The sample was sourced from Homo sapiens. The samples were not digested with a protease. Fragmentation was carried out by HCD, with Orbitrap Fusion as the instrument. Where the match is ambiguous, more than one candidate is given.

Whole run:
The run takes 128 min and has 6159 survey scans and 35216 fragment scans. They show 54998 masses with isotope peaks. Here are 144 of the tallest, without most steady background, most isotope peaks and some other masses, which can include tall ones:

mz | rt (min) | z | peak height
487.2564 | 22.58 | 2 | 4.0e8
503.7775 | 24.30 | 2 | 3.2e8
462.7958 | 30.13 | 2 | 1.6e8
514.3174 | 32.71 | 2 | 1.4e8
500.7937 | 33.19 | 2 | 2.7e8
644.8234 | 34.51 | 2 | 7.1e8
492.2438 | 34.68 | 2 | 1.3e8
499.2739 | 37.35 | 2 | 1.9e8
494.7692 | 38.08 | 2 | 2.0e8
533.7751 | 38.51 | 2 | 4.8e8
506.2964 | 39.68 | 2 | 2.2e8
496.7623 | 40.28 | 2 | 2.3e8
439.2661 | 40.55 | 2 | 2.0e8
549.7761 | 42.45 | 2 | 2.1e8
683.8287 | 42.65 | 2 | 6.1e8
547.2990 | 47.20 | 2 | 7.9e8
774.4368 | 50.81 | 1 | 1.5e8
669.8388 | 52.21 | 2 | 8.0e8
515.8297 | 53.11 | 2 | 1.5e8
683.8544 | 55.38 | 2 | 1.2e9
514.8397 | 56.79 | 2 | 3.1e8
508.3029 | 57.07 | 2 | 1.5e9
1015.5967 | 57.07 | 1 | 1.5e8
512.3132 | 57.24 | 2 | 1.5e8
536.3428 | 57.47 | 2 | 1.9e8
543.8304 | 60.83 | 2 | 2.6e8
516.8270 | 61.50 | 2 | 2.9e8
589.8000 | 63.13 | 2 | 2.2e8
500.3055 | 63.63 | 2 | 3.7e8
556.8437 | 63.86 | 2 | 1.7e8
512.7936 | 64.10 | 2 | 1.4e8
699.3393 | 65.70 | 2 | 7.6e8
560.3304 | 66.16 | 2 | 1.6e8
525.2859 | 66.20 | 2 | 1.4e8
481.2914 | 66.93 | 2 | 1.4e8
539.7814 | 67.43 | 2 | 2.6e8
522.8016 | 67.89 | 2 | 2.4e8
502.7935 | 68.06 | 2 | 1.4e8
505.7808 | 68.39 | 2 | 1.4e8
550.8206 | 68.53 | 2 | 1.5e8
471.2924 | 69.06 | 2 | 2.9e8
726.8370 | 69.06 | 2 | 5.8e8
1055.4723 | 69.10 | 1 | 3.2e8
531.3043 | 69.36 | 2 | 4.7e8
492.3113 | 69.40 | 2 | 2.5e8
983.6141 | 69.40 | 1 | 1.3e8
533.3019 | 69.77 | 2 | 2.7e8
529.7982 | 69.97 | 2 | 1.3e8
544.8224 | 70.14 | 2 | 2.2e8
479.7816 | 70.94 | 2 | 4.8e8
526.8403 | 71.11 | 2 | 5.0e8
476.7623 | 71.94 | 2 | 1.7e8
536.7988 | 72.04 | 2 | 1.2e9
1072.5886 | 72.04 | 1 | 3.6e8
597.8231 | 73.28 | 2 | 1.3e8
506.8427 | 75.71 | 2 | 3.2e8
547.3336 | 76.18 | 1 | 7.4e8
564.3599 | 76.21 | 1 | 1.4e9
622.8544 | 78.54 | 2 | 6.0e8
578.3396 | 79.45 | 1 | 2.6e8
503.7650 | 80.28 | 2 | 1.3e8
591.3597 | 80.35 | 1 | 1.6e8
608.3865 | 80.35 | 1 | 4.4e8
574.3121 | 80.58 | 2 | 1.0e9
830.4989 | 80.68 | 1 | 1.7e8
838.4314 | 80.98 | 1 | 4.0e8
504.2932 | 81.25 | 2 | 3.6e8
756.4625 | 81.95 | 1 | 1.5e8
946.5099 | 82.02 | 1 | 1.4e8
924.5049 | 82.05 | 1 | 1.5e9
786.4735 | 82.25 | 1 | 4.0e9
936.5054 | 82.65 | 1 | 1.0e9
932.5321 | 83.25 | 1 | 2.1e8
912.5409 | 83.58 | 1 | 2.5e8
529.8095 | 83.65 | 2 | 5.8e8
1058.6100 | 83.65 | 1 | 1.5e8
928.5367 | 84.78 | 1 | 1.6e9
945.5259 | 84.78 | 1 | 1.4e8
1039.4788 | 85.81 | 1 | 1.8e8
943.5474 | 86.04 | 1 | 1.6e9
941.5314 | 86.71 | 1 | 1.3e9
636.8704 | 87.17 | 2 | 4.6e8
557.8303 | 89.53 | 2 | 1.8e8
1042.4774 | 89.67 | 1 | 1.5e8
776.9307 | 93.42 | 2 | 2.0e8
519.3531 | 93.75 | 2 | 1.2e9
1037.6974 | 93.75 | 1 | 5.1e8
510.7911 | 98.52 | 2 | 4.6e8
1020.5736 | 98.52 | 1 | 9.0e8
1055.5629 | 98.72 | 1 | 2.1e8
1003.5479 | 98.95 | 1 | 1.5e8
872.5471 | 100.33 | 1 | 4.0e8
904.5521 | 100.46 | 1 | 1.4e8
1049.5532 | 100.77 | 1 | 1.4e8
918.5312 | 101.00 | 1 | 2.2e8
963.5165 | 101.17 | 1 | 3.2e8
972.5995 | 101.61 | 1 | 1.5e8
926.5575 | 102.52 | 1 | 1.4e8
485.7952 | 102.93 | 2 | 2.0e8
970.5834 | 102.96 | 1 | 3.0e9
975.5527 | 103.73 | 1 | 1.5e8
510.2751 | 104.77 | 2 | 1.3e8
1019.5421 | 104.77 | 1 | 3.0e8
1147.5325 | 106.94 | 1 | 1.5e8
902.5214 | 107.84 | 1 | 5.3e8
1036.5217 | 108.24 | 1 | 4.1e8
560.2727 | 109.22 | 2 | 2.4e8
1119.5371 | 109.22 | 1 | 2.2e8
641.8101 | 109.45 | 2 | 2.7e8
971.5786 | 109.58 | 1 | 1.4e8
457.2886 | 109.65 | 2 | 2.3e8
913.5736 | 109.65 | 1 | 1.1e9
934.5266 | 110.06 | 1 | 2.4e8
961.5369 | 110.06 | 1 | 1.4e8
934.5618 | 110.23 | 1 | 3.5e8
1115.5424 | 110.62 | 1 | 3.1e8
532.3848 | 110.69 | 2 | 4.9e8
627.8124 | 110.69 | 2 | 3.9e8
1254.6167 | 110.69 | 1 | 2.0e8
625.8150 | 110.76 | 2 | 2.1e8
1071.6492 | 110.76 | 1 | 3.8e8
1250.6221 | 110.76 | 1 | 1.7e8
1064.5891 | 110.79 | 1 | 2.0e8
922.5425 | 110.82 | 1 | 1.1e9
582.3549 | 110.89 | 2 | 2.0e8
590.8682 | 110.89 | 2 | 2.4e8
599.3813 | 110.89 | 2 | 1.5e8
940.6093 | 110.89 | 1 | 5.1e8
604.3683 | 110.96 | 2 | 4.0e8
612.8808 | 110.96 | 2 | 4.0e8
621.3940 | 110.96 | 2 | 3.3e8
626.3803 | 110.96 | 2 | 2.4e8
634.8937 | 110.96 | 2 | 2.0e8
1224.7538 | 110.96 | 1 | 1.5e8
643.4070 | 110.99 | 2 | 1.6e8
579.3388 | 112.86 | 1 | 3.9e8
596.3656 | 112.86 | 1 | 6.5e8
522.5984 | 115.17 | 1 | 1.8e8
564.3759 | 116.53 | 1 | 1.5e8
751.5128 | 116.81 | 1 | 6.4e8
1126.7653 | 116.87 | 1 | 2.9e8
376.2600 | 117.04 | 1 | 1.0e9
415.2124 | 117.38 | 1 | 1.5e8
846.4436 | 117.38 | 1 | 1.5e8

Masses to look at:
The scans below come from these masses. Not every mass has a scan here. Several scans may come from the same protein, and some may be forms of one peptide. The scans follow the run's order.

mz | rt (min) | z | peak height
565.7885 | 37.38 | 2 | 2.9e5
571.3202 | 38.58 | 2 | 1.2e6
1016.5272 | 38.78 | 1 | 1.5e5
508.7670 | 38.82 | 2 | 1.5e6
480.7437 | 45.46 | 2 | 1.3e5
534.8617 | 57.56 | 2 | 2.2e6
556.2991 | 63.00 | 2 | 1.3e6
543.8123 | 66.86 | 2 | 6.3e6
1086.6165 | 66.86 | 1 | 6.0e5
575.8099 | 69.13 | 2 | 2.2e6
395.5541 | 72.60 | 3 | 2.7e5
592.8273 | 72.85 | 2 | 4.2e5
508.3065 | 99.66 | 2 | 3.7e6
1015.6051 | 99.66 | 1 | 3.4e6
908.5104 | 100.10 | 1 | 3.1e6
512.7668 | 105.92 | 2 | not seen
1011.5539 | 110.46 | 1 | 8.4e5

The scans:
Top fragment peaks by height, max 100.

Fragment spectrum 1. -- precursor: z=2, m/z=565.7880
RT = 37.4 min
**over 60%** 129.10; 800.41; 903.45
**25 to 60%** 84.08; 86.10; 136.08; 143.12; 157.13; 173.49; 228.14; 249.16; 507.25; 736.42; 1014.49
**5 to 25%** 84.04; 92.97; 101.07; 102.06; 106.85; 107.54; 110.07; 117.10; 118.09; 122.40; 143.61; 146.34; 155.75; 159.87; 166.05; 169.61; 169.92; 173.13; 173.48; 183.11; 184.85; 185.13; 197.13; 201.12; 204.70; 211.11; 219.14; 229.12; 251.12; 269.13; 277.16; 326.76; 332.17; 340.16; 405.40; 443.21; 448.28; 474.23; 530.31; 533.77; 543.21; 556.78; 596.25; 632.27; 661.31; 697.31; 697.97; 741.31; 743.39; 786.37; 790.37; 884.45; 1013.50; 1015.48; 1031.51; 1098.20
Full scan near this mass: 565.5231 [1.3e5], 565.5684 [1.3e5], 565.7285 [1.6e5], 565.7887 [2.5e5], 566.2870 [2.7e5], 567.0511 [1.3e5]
Interpreted peaks:
| m/z | ion |
|---|---|
| 118.09 | y_1 +V |
| 661.31 | y_5 |
| 790.37 | y_6 +E |
| 903.45 | y_7 +L |
| 1031.51 | y_8 +Q |
| 228.14 | b_2 +VQ |
| 884.45 | b_7 |
| 1013.50 | b_8 +E |
| 507.25 | b_8++ |
| 229.12 | y_2-H2O |
| 1014.49 | y_8-NH3 |
| 211.11 | b_2-NH3 |
| 556.78 | p-H2O++ |
| 84.04 | imm. E-H2O |
| 86.10 | imm. L/I |
| 101.07 | imm. Q |
| 102.06 | imm. E |
Proposed peptide: VQLEREEEV - very strong, 99%

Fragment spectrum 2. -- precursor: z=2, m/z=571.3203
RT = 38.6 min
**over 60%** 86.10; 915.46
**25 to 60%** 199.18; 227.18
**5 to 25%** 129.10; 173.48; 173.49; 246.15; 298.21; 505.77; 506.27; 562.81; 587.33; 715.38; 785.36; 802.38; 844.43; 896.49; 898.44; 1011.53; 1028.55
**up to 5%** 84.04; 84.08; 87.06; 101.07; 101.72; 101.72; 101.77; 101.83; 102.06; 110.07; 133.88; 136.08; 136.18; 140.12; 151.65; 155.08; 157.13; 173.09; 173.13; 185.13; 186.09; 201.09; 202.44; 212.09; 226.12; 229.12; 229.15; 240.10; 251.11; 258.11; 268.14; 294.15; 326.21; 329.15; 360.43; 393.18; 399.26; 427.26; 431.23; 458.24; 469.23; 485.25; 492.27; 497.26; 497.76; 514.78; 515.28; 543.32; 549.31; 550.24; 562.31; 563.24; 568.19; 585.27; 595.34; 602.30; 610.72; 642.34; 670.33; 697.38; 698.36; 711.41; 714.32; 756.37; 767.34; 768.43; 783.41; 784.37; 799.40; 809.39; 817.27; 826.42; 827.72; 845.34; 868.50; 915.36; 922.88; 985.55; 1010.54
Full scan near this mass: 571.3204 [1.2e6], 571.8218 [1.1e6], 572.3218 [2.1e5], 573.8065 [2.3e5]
Interpreted peaks:
| m/z | ion |
|---|---|
| 246.15 | y_2 +NL |
| 431.23 | y_4 +GQ |
| 587.33 | y_5 +R |
| 715.38 | y_6 +Q |
| 844.43 | y_7 +E |
| 915.46 | y_8 +A |
| 458.24 | y_8++ |
| 1028.55 | y_9 +L |
| 514.78 | y_9++ |
| 227.18 | b_2 +LL |
| 298.21 | b_3 +A |
| 427.26 | b_4 +E |
| 711.41 | b_6 +QR |
| 768.43 | b_7 +G |
| 896.49 | b_8 +Q |
| 1010.54 | b_9 +N |
| 505.77 | b_9++ |
| 229.12 | y_2-NH3 |
| 698.36 | y_6-NH3 |
| 826.42 | y_7-H2O |
| 898.44 | y_8-NH3 |
| 1011.53 | y_9-NH3 |
| 497.26 | b_9-NH3++ |
| 199.18 | a_2 |
| 399.26 | a_4 |
| 868.50 | a_8 |
| 562.31 | p-H2O++ |
| 562.81 | p-NH3++ |
| 157.13 | LA-CO internal |
| 173.09 | AE-CO internal |
| 185.13 | LA internal |
| 186.09 | GQ internal |
| 201.09 | AE internal |
| 240.10 | EQ-H2O internal |
| 258.11 | EQ internal |
| 329.15 | AEQ internal |
| 485.25 | AEQR internal |
| 84.04 | imm. E-H2O |
| 86.10 | imm. L/I |
| 87.06 | imm. N |
| 101.07 | imm. Q |
| 102.06 | imm. E |
| 506.27 | b_9++ 13C |
Proposed peptide: LLAEQRGQNL - very strong, 99%

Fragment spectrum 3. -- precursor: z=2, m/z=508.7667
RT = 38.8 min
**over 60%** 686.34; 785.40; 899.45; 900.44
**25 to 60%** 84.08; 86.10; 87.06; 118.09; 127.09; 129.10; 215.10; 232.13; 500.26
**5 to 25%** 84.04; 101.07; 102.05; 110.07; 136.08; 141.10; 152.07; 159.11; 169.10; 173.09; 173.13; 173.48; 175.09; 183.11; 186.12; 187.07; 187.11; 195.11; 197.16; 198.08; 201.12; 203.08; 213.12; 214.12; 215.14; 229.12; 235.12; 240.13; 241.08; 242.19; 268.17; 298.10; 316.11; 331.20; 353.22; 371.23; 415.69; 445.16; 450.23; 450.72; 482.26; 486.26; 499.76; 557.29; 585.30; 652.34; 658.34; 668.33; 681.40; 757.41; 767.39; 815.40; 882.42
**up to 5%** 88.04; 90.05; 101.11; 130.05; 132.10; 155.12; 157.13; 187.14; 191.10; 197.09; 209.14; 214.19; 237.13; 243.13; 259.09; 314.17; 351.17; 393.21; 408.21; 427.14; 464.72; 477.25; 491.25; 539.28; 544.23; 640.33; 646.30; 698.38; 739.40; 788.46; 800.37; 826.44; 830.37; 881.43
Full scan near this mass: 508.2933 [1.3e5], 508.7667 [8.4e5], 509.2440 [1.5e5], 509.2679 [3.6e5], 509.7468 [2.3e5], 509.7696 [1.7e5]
Interpreted peaks:
| m/z | ion |
|---|---|
| 118.09 | y_1 +V |
| 232.13 | y_2 +N |
| 331.20 | y_3 +V |
| 646.30 | y_6 +EGE |
| 242.19 | b_2 +KL |
| 371.23 | b_3 +E |
| 557.29 | b_5 +EG |
| 686.34 | b_6 +E |
| 785.40 | b_7 +V |
| 393.21 | b_7++ |
| 899.45 | b_8 +N |
| 450.23 | b_8++ |
| 214.12 | y_2-H2O |
| 215.10 | y_2-NH3 |
| 314.17 | y_3-NH3 |
| 353.22 | b_3-H2O |
| 482.26 | b_4-H2O |
| 539.28 | b_5-H2O |
| 668.33 | b_6-H2O |
| 767.39 | b_7-H2O |
| 881.43 | b_8-H2O |
| 882.42 | b_8-NH3 |
| 101.11 | a_1 |
| 214.19 | a_2 |
| 658.34 | a_6 |
| 757.41 | a_7 |
| 499.76 | p-H2O++ |
| 187.07 | EG internal |
| 201.12 | EV-CO internal |
| 215.14 | LE-CO internal |
| 229.12 | EV internal |
| 241.08 | EE-H2O internal |
| 243.13 | LE internal |
| 259.09 | EE internal |
| 298.10 | EEG-H2O internal |
| 316.11 | EEG internal |
| 445.16 | EEGE internal |
| 84.04 | imm. E-H2O |
| 84.08 | imm. K-NH3 |
| 86.10 | imm. L/I |
| 87.06 | imm. N |
| 102.05 | imm. E |
Proposed peptide: KLEEGEVNV - very strong, 99%

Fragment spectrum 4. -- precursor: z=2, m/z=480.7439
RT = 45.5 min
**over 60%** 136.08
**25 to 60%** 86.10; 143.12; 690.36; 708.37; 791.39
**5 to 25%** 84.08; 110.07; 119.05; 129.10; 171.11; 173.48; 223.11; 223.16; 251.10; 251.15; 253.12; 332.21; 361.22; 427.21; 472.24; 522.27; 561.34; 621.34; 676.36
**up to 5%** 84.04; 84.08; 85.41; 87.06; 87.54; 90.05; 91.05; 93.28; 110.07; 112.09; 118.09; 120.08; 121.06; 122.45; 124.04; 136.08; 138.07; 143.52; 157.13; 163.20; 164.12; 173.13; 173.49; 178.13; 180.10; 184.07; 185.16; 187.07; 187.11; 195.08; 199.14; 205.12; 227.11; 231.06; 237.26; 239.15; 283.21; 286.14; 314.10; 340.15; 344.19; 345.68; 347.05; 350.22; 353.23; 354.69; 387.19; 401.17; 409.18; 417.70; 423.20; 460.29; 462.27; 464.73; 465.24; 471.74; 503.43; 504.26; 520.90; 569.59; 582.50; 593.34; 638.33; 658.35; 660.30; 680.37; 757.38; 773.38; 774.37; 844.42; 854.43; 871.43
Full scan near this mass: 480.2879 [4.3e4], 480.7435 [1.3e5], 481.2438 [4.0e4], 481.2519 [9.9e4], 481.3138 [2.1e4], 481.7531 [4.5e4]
Interpreted peaks:
| m/z | ion |
|---|---|
| 90.05 | y_1 +A |
| 253.12 | y_2 +Y |
| 340.15 | y_3 +S |
| 251.15 | b_2 +HI |
| 350.22 | b_3 +V |
| 465.24 | b_4 +D |
| 522.27 | b_5 +G |
| 621.34 | b_6 +V |
| 708.37 | b_7 +S |
| 354.69 | b_7++ |
| 871.43 | b_8 +Y |
| 332.21 | b_3-H2O |
| 690.36 | b_7-H2O |
| 345.68 | b_7-H2O++ |
| 427.21 | b_8-H2O++ |
| 223.16 | a_2 |
| 593.34 | a_6 |
| 680.37 | a_7 |
| 471.74 | p-H2O++ |
| 187.11 | VS internal |
| 223.11 | SY-CO internal |
| 251.10 | SY internal |
| 86.10 | imm. L/I |
| 110.07 | imm. H |
| 136.08 | imm. Y |
Proposed peptide: HIVDGVSYA - very strong, 99%

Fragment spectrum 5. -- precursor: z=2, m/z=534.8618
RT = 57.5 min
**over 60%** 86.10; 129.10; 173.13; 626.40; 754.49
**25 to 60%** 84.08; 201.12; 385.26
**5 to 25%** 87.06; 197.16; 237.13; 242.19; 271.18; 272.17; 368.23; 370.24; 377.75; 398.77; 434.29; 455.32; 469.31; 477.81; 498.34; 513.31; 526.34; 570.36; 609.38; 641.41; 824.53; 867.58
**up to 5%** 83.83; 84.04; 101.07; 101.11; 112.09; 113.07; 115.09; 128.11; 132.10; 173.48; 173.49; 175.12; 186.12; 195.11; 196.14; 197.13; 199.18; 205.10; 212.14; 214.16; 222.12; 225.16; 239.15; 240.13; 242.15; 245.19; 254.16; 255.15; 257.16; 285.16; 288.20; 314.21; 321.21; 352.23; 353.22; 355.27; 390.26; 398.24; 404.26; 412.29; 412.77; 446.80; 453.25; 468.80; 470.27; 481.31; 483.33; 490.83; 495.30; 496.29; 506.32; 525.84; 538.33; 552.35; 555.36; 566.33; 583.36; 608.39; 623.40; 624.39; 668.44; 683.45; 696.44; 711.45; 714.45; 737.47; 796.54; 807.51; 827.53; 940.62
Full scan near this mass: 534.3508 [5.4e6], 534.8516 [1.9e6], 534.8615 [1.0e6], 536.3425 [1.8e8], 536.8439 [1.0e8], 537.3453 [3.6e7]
Interpreted peaks:
| m/z | ion |
|---|---|
| 132.10 | y_1 +I |
| 245.19 | y_2 +I |
| 714.45 | y_7 |
| 827.53 | y_8 +L |
| 940.62 | y_9 +L |
| 242.19 | b_2 +KL |
| 355.27 | b_3 +L |
| 412.29 | b_4 +G |
| 711.45 | b_7 +KGN |
| 824.53 | b_8 +I |
| 412.77 | b_8++ |
| 469.31 | b_9++ +I |
| 225.16 | b_2-NH3 |
| 807.51 | b_8-NH3 |
| 404.26 | b_8-NH3++ |
| 101.11 | a_1 |
| 796.54 | a_8 |
| 84.08 | imm. K-NH3 |
| 86.10 | imm. L/I |
| 87.06 | imm. N |
Proposed peptide: KLLGKGNIII - very strong, 99%
Probably co-isolated: SLIKQIPRI (2+, m/z 534.35): b_2 201.12, y_2 288.20, b_3 314.21, y_3 385.26, y_4 498.34, b_5 570.36, y_5 626.40, b_6 683.45, y_6 754.49, y_7 867.58

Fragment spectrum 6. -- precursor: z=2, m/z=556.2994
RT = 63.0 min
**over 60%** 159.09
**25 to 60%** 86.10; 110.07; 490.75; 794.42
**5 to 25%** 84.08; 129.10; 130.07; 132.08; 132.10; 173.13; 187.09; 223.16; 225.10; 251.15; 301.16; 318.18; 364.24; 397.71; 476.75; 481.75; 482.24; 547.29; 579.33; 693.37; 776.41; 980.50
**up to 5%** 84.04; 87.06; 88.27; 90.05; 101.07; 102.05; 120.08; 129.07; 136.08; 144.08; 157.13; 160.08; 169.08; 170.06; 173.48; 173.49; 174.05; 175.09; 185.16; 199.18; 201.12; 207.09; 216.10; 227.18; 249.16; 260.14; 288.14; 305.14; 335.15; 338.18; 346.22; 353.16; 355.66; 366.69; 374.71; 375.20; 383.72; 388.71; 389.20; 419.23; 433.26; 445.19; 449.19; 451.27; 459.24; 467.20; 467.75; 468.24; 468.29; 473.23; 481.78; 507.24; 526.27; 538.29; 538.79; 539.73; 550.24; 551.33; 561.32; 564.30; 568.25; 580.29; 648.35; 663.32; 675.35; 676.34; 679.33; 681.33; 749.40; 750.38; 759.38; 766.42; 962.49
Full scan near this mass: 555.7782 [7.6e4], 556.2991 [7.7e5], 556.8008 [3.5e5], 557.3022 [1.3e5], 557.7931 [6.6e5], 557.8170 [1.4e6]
Interpreted peaks:
| m/z | ion |
|---|---|
| 132.10 | y_1 +L |
| 318.18 | y_2 +W |
| 419.23 | y_3 +T |
| 227.18 | b_2 +LL |
| 364.24 | b_3 +H |
| 451.27 | b_4 +S |
| 579.33 | b_5 +Q |
| 693.37 | b_6 +N |
| 794.42 | b_7 +T |
| 397.71 | b_7++ |
| 980.50 | b_8 +W |
| 490.75 | b_8++ |
| 346.22 | b_3-H2O |
| 433.26 | b_4-H2O |
| 561.32 | b_5-H2O |
| 675.35 | b_6-H2O |
| 676.34 | b_6-NH3 |
| 338.18 | b_6-H2O++ |
| 776.41 | b_7-H2O |
| 388.71 | b_7-H2O++ |
| 389.20 | b_7-NH3++ |
| 962.49 | b_8-H2O |
| 481.75 | b_8-H2O++ |
| 482.24 | b_8-NH3++ |
| 199.18 | a_2 |
| 551.33 | a_5 |
| 766.42 | a_7 |
| 547.29 | p-H2O++ |
| 207.09 | HS-H2O internal |
| 216.10 | SQ internal |
| 223.16 | LH-CO internal |
| 225.10 | HS internal |
| 251.15 | LH internal |
| 260.14 | TW-CO internal |
| 288.14 | TW internal |
| 335.15 | HSQ-H2O internal |
| 353.16 | HSQ internal |
| 467.20 | HSQN internal |
| 84.04 | imm. Q-NH3 |
| 86.10 | imm. L/I |
| 87.06 | imm. N |
| 101.07 | imm. Q |
| 110.07 | imm. H |
| 159.09 | imm. W |
Proposed peptide: LLHSQNTWL - very strong, 99%

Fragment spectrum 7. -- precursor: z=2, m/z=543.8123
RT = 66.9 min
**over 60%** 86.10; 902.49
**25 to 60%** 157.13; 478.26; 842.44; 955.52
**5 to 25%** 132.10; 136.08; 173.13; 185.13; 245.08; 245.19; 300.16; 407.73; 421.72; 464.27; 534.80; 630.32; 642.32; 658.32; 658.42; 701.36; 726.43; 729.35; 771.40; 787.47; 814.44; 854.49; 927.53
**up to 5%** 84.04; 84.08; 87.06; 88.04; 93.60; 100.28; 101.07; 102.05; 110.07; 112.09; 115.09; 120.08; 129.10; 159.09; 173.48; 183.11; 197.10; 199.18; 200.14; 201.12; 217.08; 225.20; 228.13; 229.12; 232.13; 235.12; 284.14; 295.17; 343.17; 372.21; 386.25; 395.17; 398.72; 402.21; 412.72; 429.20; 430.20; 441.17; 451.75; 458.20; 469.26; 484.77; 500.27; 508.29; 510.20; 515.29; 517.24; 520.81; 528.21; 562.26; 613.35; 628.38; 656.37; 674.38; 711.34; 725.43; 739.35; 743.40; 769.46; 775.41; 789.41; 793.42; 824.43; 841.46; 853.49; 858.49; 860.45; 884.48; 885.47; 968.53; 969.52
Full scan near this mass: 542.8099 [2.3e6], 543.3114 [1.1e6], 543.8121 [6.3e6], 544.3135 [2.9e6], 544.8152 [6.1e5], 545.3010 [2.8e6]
Interpreted peaks:
| m/z | ion |
|---|---|
| 132.10 | y_1 +L |
| 245.19 | y_2 +L |
| 658.42 | y_6 |
| 787.47 | y_7 +E |
| 902.49 | y_8 +D |
| 451.75 | y_8++ |
| 508.29 | y_9++ +L |
| 185.13 | b_2 +AL |
| 300.16 | b_3 +D |
| 429.20 | b_4 +E |
| 642.32 | b_6 +GR |
| 729.35 | b_7 +S |
| 842.44 | b_8 +I |
| 421.72 | b_8++ |
| 955.52 | b_9 +L |
| 478.26 | b_9++ |
| 769.46 | y_7-H2O |
| 884.48 | y_8-H2O |
| 885.47 | y_8-NH3 |
| 711.34 | b_7-H2O |
| 824.43 | b_8-H2O |
| 412.72 | b_8-H2O++ |
| 469.26 | b_9-H2O++ |
| 157.13 | a_2 |
| 701.36 | a_7 |
| 814.44 | a_8 |
| 927.53 | a_9 |
| 534.80 | p-H2O++ |
| 173.13 | SI-CO internal |
| 183.11 | SI-H2O internal |
| 201.12 | SI internal |
| 217.08 | DE-CO internal |
| 229.12 | LD internal |
| 245.08 | DE internal |
| 343.17 | EGR internal |
| 430.20 | EGRS internal |
| 458.20 | DEGR internal |
| 84.04 | imm. E-H2O |
| 86.10 | imm. L/I |
| 88.04 | imm. D |
| 102.05 | imm. E |
| 112.09 | imm. R-NH3 |
Proposed peptide: ALDEGRSILL - very strong, 99%

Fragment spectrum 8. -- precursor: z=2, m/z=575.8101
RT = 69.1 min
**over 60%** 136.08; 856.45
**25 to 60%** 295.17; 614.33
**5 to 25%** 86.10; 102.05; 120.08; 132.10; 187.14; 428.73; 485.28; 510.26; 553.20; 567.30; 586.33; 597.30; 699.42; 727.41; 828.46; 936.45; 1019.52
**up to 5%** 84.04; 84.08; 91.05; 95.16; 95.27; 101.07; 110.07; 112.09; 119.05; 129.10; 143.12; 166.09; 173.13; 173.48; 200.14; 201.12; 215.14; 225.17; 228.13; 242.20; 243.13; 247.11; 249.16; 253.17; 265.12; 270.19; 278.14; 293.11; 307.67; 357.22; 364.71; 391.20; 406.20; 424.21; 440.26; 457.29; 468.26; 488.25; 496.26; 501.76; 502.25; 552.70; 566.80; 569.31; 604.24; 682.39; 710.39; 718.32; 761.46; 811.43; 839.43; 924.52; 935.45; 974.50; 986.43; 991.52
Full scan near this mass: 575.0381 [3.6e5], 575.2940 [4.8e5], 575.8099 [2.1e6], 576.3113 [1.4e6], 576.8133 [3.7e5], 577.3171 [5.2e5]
Interpreted peaks:
| m/z | ion |
|---|---|
| 132.10 | y_1 +L |
| 295.17 | y_2 +Y |
| 424.21 | y_3 +E |
| 270.19 | b_2 +RL |
| 357.22 | b_3 +S |
| 485.28 | b_4 +Q |
| 614.33 | b_5 +E |
| 307.67 | b_5++ |
| 727.41 | b_6 +L |
| 856.45 | b_7 +E |
| 428.73 | b_7++ |
| 1019.52 | b_8 +Y |
| 510.26 | b_8++ |
| 406.20 | y_3-H2O |
| 253.17 | b_2-NH3 |
| 468.26 | b_4-NH3 |
| 597.30 | b_5-NH3 |
| 710.39 | b_6-NH3 |
| 839.43 | b_7-NH3 |
| 242.20 | a_2 |
| 457.29 | a_4 |
| 586.33 | a_5 |
| 699.42 | a_6 |
| 828.46 | a_7 |
| 991.52 | a_8 |
| 566.80 | p-H2O++ |
| 173.13 | LS-CO internal |
| 201.12 | LS internal |
| 215.14 | EL-CO internal |
| 243.13 | EL internal |
| 265.12 | EY-CO internal |
| 293.11 | EY internal |
| 84.04 | imm. E-H2O |
| 86.10 | imm. L/I |
| 101.07 | imm. Q |
| 102.05 | imm. E |
| 112.09 | imm. R-NH3 |
| 136.08 | imm. Y |
Proposed peptide: RLSQELEYL - very strong, 99%

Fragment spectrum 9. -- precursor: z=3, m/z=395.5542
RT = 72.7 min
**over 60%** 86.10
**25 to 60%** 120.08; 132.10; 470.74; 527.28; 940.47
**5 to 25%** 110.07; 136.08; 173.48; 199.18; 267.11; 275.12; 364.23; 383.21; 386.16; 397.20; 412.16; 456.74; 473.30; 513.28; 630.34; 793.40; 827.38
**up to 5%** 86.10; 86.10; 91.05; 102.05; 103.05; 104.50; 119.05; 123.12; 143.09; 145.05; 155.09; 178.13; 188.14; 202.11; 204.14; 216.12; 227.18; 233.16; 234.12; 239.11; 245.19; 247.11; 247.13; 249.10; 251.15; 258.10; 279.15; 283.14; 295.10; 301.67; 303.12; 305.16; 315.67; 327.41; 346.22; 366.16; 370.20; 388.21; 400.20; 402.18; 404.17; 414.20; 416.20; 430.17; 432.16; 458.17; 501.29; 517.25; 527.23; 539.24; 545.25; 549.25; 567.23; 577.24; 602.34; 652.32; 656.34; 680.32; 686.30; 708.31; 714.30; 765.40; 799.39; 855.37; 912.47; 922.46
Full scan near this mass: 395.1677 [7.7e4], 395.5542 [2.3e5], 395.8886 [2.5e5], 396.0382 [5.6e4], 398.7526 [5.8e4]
Interpreted peaks:
| m/z | ion |
|---|---|
| 132.10 | y_1 +L |
| 245.19 | y_2 +L |
| 227.18 | b_2 +IL |
| 364.23 | b_3 +H |
| 501.29 | b_4 +H |
| 251.15 | b_4++ |
| 630.34 | b_5 +E |
| 315.67 | b_5++ |
| 793.40 | b_6 +Y |
| 397.20 | b_6++ |
| 940.47 | b_7 +F |
| 470.74 | b_7++ |
| 527.28 | b_8++ +L |
| 346.22 | b_3-H2O |
| 922.46 | b_7-H2O |
| 199.18 | a_2 |
| 473.30 | a_4 |
| 602.34 | a_5 |
| 765.40 | a_6 |
| 912.47 | a_7 |
| 239.11 | HE-CO internal |
| 247.13 | HH-CO internal |
| 249.10 | HE-H2O internal |
| 267.11 | HE internal |
| 275.12 | HH internal |
| 386.16 | HHE-H2O internal |
| 388.21 | LHH internal |
| 404.17 | HHE internal |
| 412.16 | HEY-H2O internal |
| 430.17 | HEY internal |
| 517.25 | LHHE internal |
| 567.23 | HHEY internal |
| 577.24 | HEYF internal |
| 86.10 | imm. L/I |
| 102.05 | imm. E |
| 110.07 | imm. H |
| 120.08 | imm. F |
| 136.08 | imm. Y |
Proposed peptide: ILHHEYFLL - very strong, 99%

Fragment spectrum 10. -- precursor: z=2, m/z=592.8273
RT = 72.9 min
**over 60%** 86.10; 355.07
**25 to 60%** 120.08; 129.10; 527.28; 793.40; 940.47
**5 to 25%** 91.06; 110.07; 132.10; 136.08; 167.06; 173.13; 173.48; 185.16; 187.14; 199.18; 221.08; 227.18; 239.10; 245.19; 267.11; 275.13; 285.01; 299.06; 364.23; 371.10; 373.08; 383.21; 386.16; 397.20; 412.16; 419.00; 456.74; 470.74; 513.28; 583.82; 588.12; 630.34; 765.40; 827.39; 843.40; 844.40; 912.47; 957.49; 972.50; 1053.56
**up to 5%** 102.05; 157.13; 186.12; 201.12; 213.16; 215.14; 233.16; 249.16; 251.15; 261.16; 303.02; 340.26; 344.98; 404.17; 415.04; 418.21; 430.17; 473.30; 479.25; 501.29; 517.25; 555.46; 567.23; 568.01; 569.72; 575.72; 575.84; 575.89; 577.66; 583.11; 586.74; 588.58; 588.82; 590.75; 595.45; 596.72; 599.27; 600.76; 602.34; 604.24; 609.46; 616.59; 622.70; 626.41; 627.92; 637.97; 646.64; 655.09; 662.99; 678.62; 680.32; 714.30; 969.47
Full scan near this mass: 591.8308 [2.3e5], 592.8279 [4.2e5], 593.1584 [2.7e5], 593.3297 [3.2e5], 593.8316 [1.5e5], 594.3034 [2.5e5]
The same neutral mass as scan 9, in a different charge state and at about the same time. The peaks in common include that scan's b_5, b_6, b_6++, b_7, b_7++, b_8++, y_1 and y_2.
Interpreted peaks:
| m/z | ion |
|---|---|
| 132.10 | y_1 +L |
| 245.19 | y_2 +L |
| 227.18 | b_2 +IL |
| 364.23 | b_3 +H |
| 501.29 | b_4 +H |
| 251.15 | b_4++ |
| 630.34 | b_5 +E |
| 793.40 | b_6 +Y |
| 397.20 | b_6++ |
| 940.47 | b_7 +F |
| 470.74 | b_7++ |
| 1053.56 | b_8 +L |
| 527.28 | b_8++ |
| 199.18 | a_2 |
| 473.30 | a_4 |
| 602.34 | a_5 |
| 765.40 | a_6 |
| 912.47 | a_7 |
| 583.82 | p-H2O++ |
| 233.16 | FL-CO internal |
| 261.16 | FL internal |
| 267.11 | HE internal |
| 275.13 | HH internal |
| 386.16 | HHE-H2O internal |
| 404.17 | HHE internal |
| 412.16 | HEY-H2O internal |
| 430.17 | HEY internal |
| 517.25 | LHHE internal |
| 567.23 | HHEY internal |
| 86.10 | imm. L/I |
| 102.05 | imm. E |
| 110.07 | imm. H |
| 120.08 | imm. F |
| 136.08 | imm. Y |
Proposed peptide: ILHHEYFLL - very strong, 99%

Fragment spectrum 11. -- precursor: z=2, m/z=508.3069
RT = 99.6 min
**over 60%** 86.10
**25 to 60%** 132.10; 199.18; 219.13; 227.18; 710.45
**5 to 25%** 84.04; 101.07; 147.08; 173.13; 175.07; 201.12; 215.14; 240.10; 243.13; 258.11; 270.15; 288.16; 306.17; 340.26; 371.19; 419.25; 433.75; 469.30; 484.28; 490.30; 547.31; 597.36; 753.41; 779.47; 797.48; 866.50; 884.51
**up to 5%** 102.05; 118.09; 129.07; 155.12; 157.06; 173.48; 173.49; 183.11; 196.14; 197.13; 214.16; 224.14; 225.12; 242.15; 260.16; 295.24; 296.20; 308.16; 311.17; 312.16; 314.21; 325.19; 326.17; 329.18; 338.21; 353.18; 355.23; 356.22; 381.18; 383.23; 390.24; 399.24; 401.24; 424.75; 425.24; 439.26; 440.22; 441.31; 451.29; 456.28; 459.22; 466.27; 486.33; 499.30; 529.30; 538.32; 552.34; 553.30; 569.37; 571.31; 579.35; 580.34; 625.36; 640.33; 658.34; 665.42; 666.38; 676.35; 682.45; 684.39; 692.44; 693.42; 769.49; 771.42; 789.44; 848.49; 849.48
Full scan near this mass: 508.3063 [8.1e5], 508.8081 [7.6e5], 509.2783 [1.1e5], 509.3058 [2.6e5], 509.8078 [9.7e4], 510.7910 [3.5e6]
Interpreted peaks:
| m/z | ion |
|---|---|
| 132.10 | y_1 +L |
| 219.13 | y_2 +S |
| 306.17 | y_3 +S |
| 419.25 | y_4 +I |
| 547.31 | y_5 +Q |
| 676.35 | y_6 +E |
| 789.44 | y_7 +L |
| 227.18 | b_2 +LL |
| 340.26 | b_3 +L |
| 469.30 | b_4 +E |
| 597.36 | b_5 +Q |
| 710.45 | b_6 +I |
| 797.48 | b_7 +S |
| 884.51 | b_8 +S |
| 201.12 | y_2-H2O |
| 288.16 | y_3-H2O |
| 401.24 | y_4-H2O |
| 529.30 | y_5-H2O |
| 658.34 | y_6-H2O |
| 771.42 | y_7-H2O |
| 451.29 | b_4-H2O |
| 579.35 | b_5-H2O |
| 580.34 | b_5-NH3 |
| 692.44 | b_6-H2O |
| 693.42 | b_6-NH3 |
| 779.47 | b_7-H2O |
| 866.50 | b_8-H2O |
| 199.18 | a_2 |
| 441.31 | a_4 |
| 569.37 | a_5 |
| 682.45 | a_6 |
| 769.49 | a_7 |
| 499.30 | p-H2O++ |
| 147.08 | SS-CO internal |
| 157.06 | SS-H2O internal |
| 175.07 | SS internal |
| 214.16 | QI-CO internal |
| 215.14 | LE-CO internal |
| 225.12 | LE-H2O internal |
| 240.10 | EQ-H2O internal |
| 242.15 | QI internal |
| 243.13 | LE internal |
| 258.11 | EQ internal |
| 311.17 | QIS-H2O internal |
| 329.18 | QIS internal |
| 338.21 | LLE-H2O internal |
| 353.18 | LEQ-H2O internal |
| 356.22 | LLE internal |
| 371.19 | LEQ internal |
| 484.28 | LLEQ internal |
| 84.04 | imm. E-H2O |
| 86.10 | imm. L/I |
| 101.07 | imm. Q |
| 102.05 | imm. E |
Proposed peptide: LLLEQISSL - very strong, 98%

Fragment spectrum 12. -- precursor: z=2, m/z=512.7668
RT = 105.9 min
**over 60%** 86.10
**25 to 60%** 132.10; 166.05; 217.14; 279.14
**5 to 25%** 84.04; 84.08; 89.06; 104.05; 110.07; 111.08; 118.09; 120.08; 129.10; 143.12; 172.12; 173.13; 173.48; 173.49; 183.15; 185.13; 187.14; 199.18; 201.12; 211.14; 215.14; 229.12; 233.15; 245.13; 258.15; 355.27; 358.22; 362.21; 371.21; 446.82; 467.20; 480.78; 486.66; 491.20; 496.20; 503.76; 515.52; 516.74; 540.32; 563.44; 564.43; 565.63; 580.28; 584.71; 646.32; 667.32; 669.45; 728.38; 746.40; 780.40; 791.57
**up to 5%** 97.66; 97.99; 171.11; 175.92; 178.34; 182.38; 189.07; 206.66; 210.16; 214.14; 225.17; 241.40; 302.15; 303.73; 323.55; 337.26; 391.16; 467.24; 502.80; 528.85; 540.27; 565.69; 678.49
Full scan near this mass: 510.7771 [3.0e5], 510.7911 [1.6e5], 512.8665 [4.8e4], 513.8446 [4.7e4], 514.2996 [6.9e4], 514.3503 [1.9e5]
Interpreted peaks:
| m/z | ion |
|---|---|
| 166.05 | y_1 +M(+15.99) |
| 279.14 | y_2 +L |
| 467.20 | y_4 +GM |
| 580.28 | y_5 +I |
| 667.32 | y_6 +S |
| 780.40 | y_7 +L |
| 245.13 | b_2 +ML |
| 358.22 | b_3 +L |
| 746.40 | b_7 |
| 215.14 | y_2-CH4SO |
| 540.32 | b_5-H2O |
| 728.38 | b_7-H2O |
| 217.14 | a_2 |
| 503.76 | p-H2O++ |
| 258.15 | SIG internal |
| 302.15 | IGM internal |
| 86.10 | imm. L/I |
| 104.05 | imm. M |
Proposed peptide: MLLSIGMLM(+15.99) - very strong, 99%

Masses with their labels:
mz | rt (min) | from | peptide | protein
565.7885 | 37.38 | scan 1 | VQLEREEEV | SNRNP200
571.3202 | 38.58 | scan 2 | LLAEQRGQNL | TPR
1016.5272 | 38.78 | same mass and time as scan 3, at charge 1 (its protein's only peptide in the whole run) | KLEEGEVNV | TRIM22 (rests on one peptide)
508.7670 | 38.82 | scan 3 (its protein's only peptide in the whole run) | KLEEGEVNV | TRIM22 (rests on one peptide)
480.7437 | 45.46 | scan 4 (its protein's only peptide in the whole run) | HIVDGVSYA | CA13 (rests on one peptide)
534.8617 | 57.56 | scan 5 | KLLGKGNIII | SNRNP200
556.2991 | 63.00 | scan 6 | LLHSQNTWL | TPR
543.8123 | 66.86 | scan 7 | ALDEGRSILL | ZBTB2
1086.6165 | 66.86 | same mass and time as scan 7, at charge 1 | ALDEGRSILL | ZBTB2
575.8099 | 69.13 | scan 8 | RLSQELEYL | TPR
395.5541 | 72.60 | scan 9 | ILHHEYFLL | SNRNP200
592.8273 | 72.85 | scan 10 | ILHHEYFLL | SNRNP200
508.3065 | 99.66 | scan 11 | LLLEQISSL | MTBP
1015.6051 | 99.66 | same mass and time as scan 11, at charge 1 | LLLEQISSL | MTBP
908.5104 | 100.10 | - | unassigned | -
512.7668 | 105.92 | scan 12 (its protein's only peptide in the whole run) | MLLSIGMLM(+15.99) | RNF13 (rests on one peptide)
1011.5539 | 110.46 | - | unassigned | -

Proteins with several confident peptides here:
- Scans 1, 5, 9 and 10: 3 peptides of U5 small nuclear ribonucleoprotein 200 kDa helicase (SNRNP200, O75643). These scans cover residues 1233-1241, 1417-1426 and 2039-2047 of its 2136 residues.
- Scans 2, 6 and 8: 3 peptides of Nucleoprotein TPR (TPR, P12270). These scans cover residues 133-141, 189-197 and 805-814 of its 2363 residues.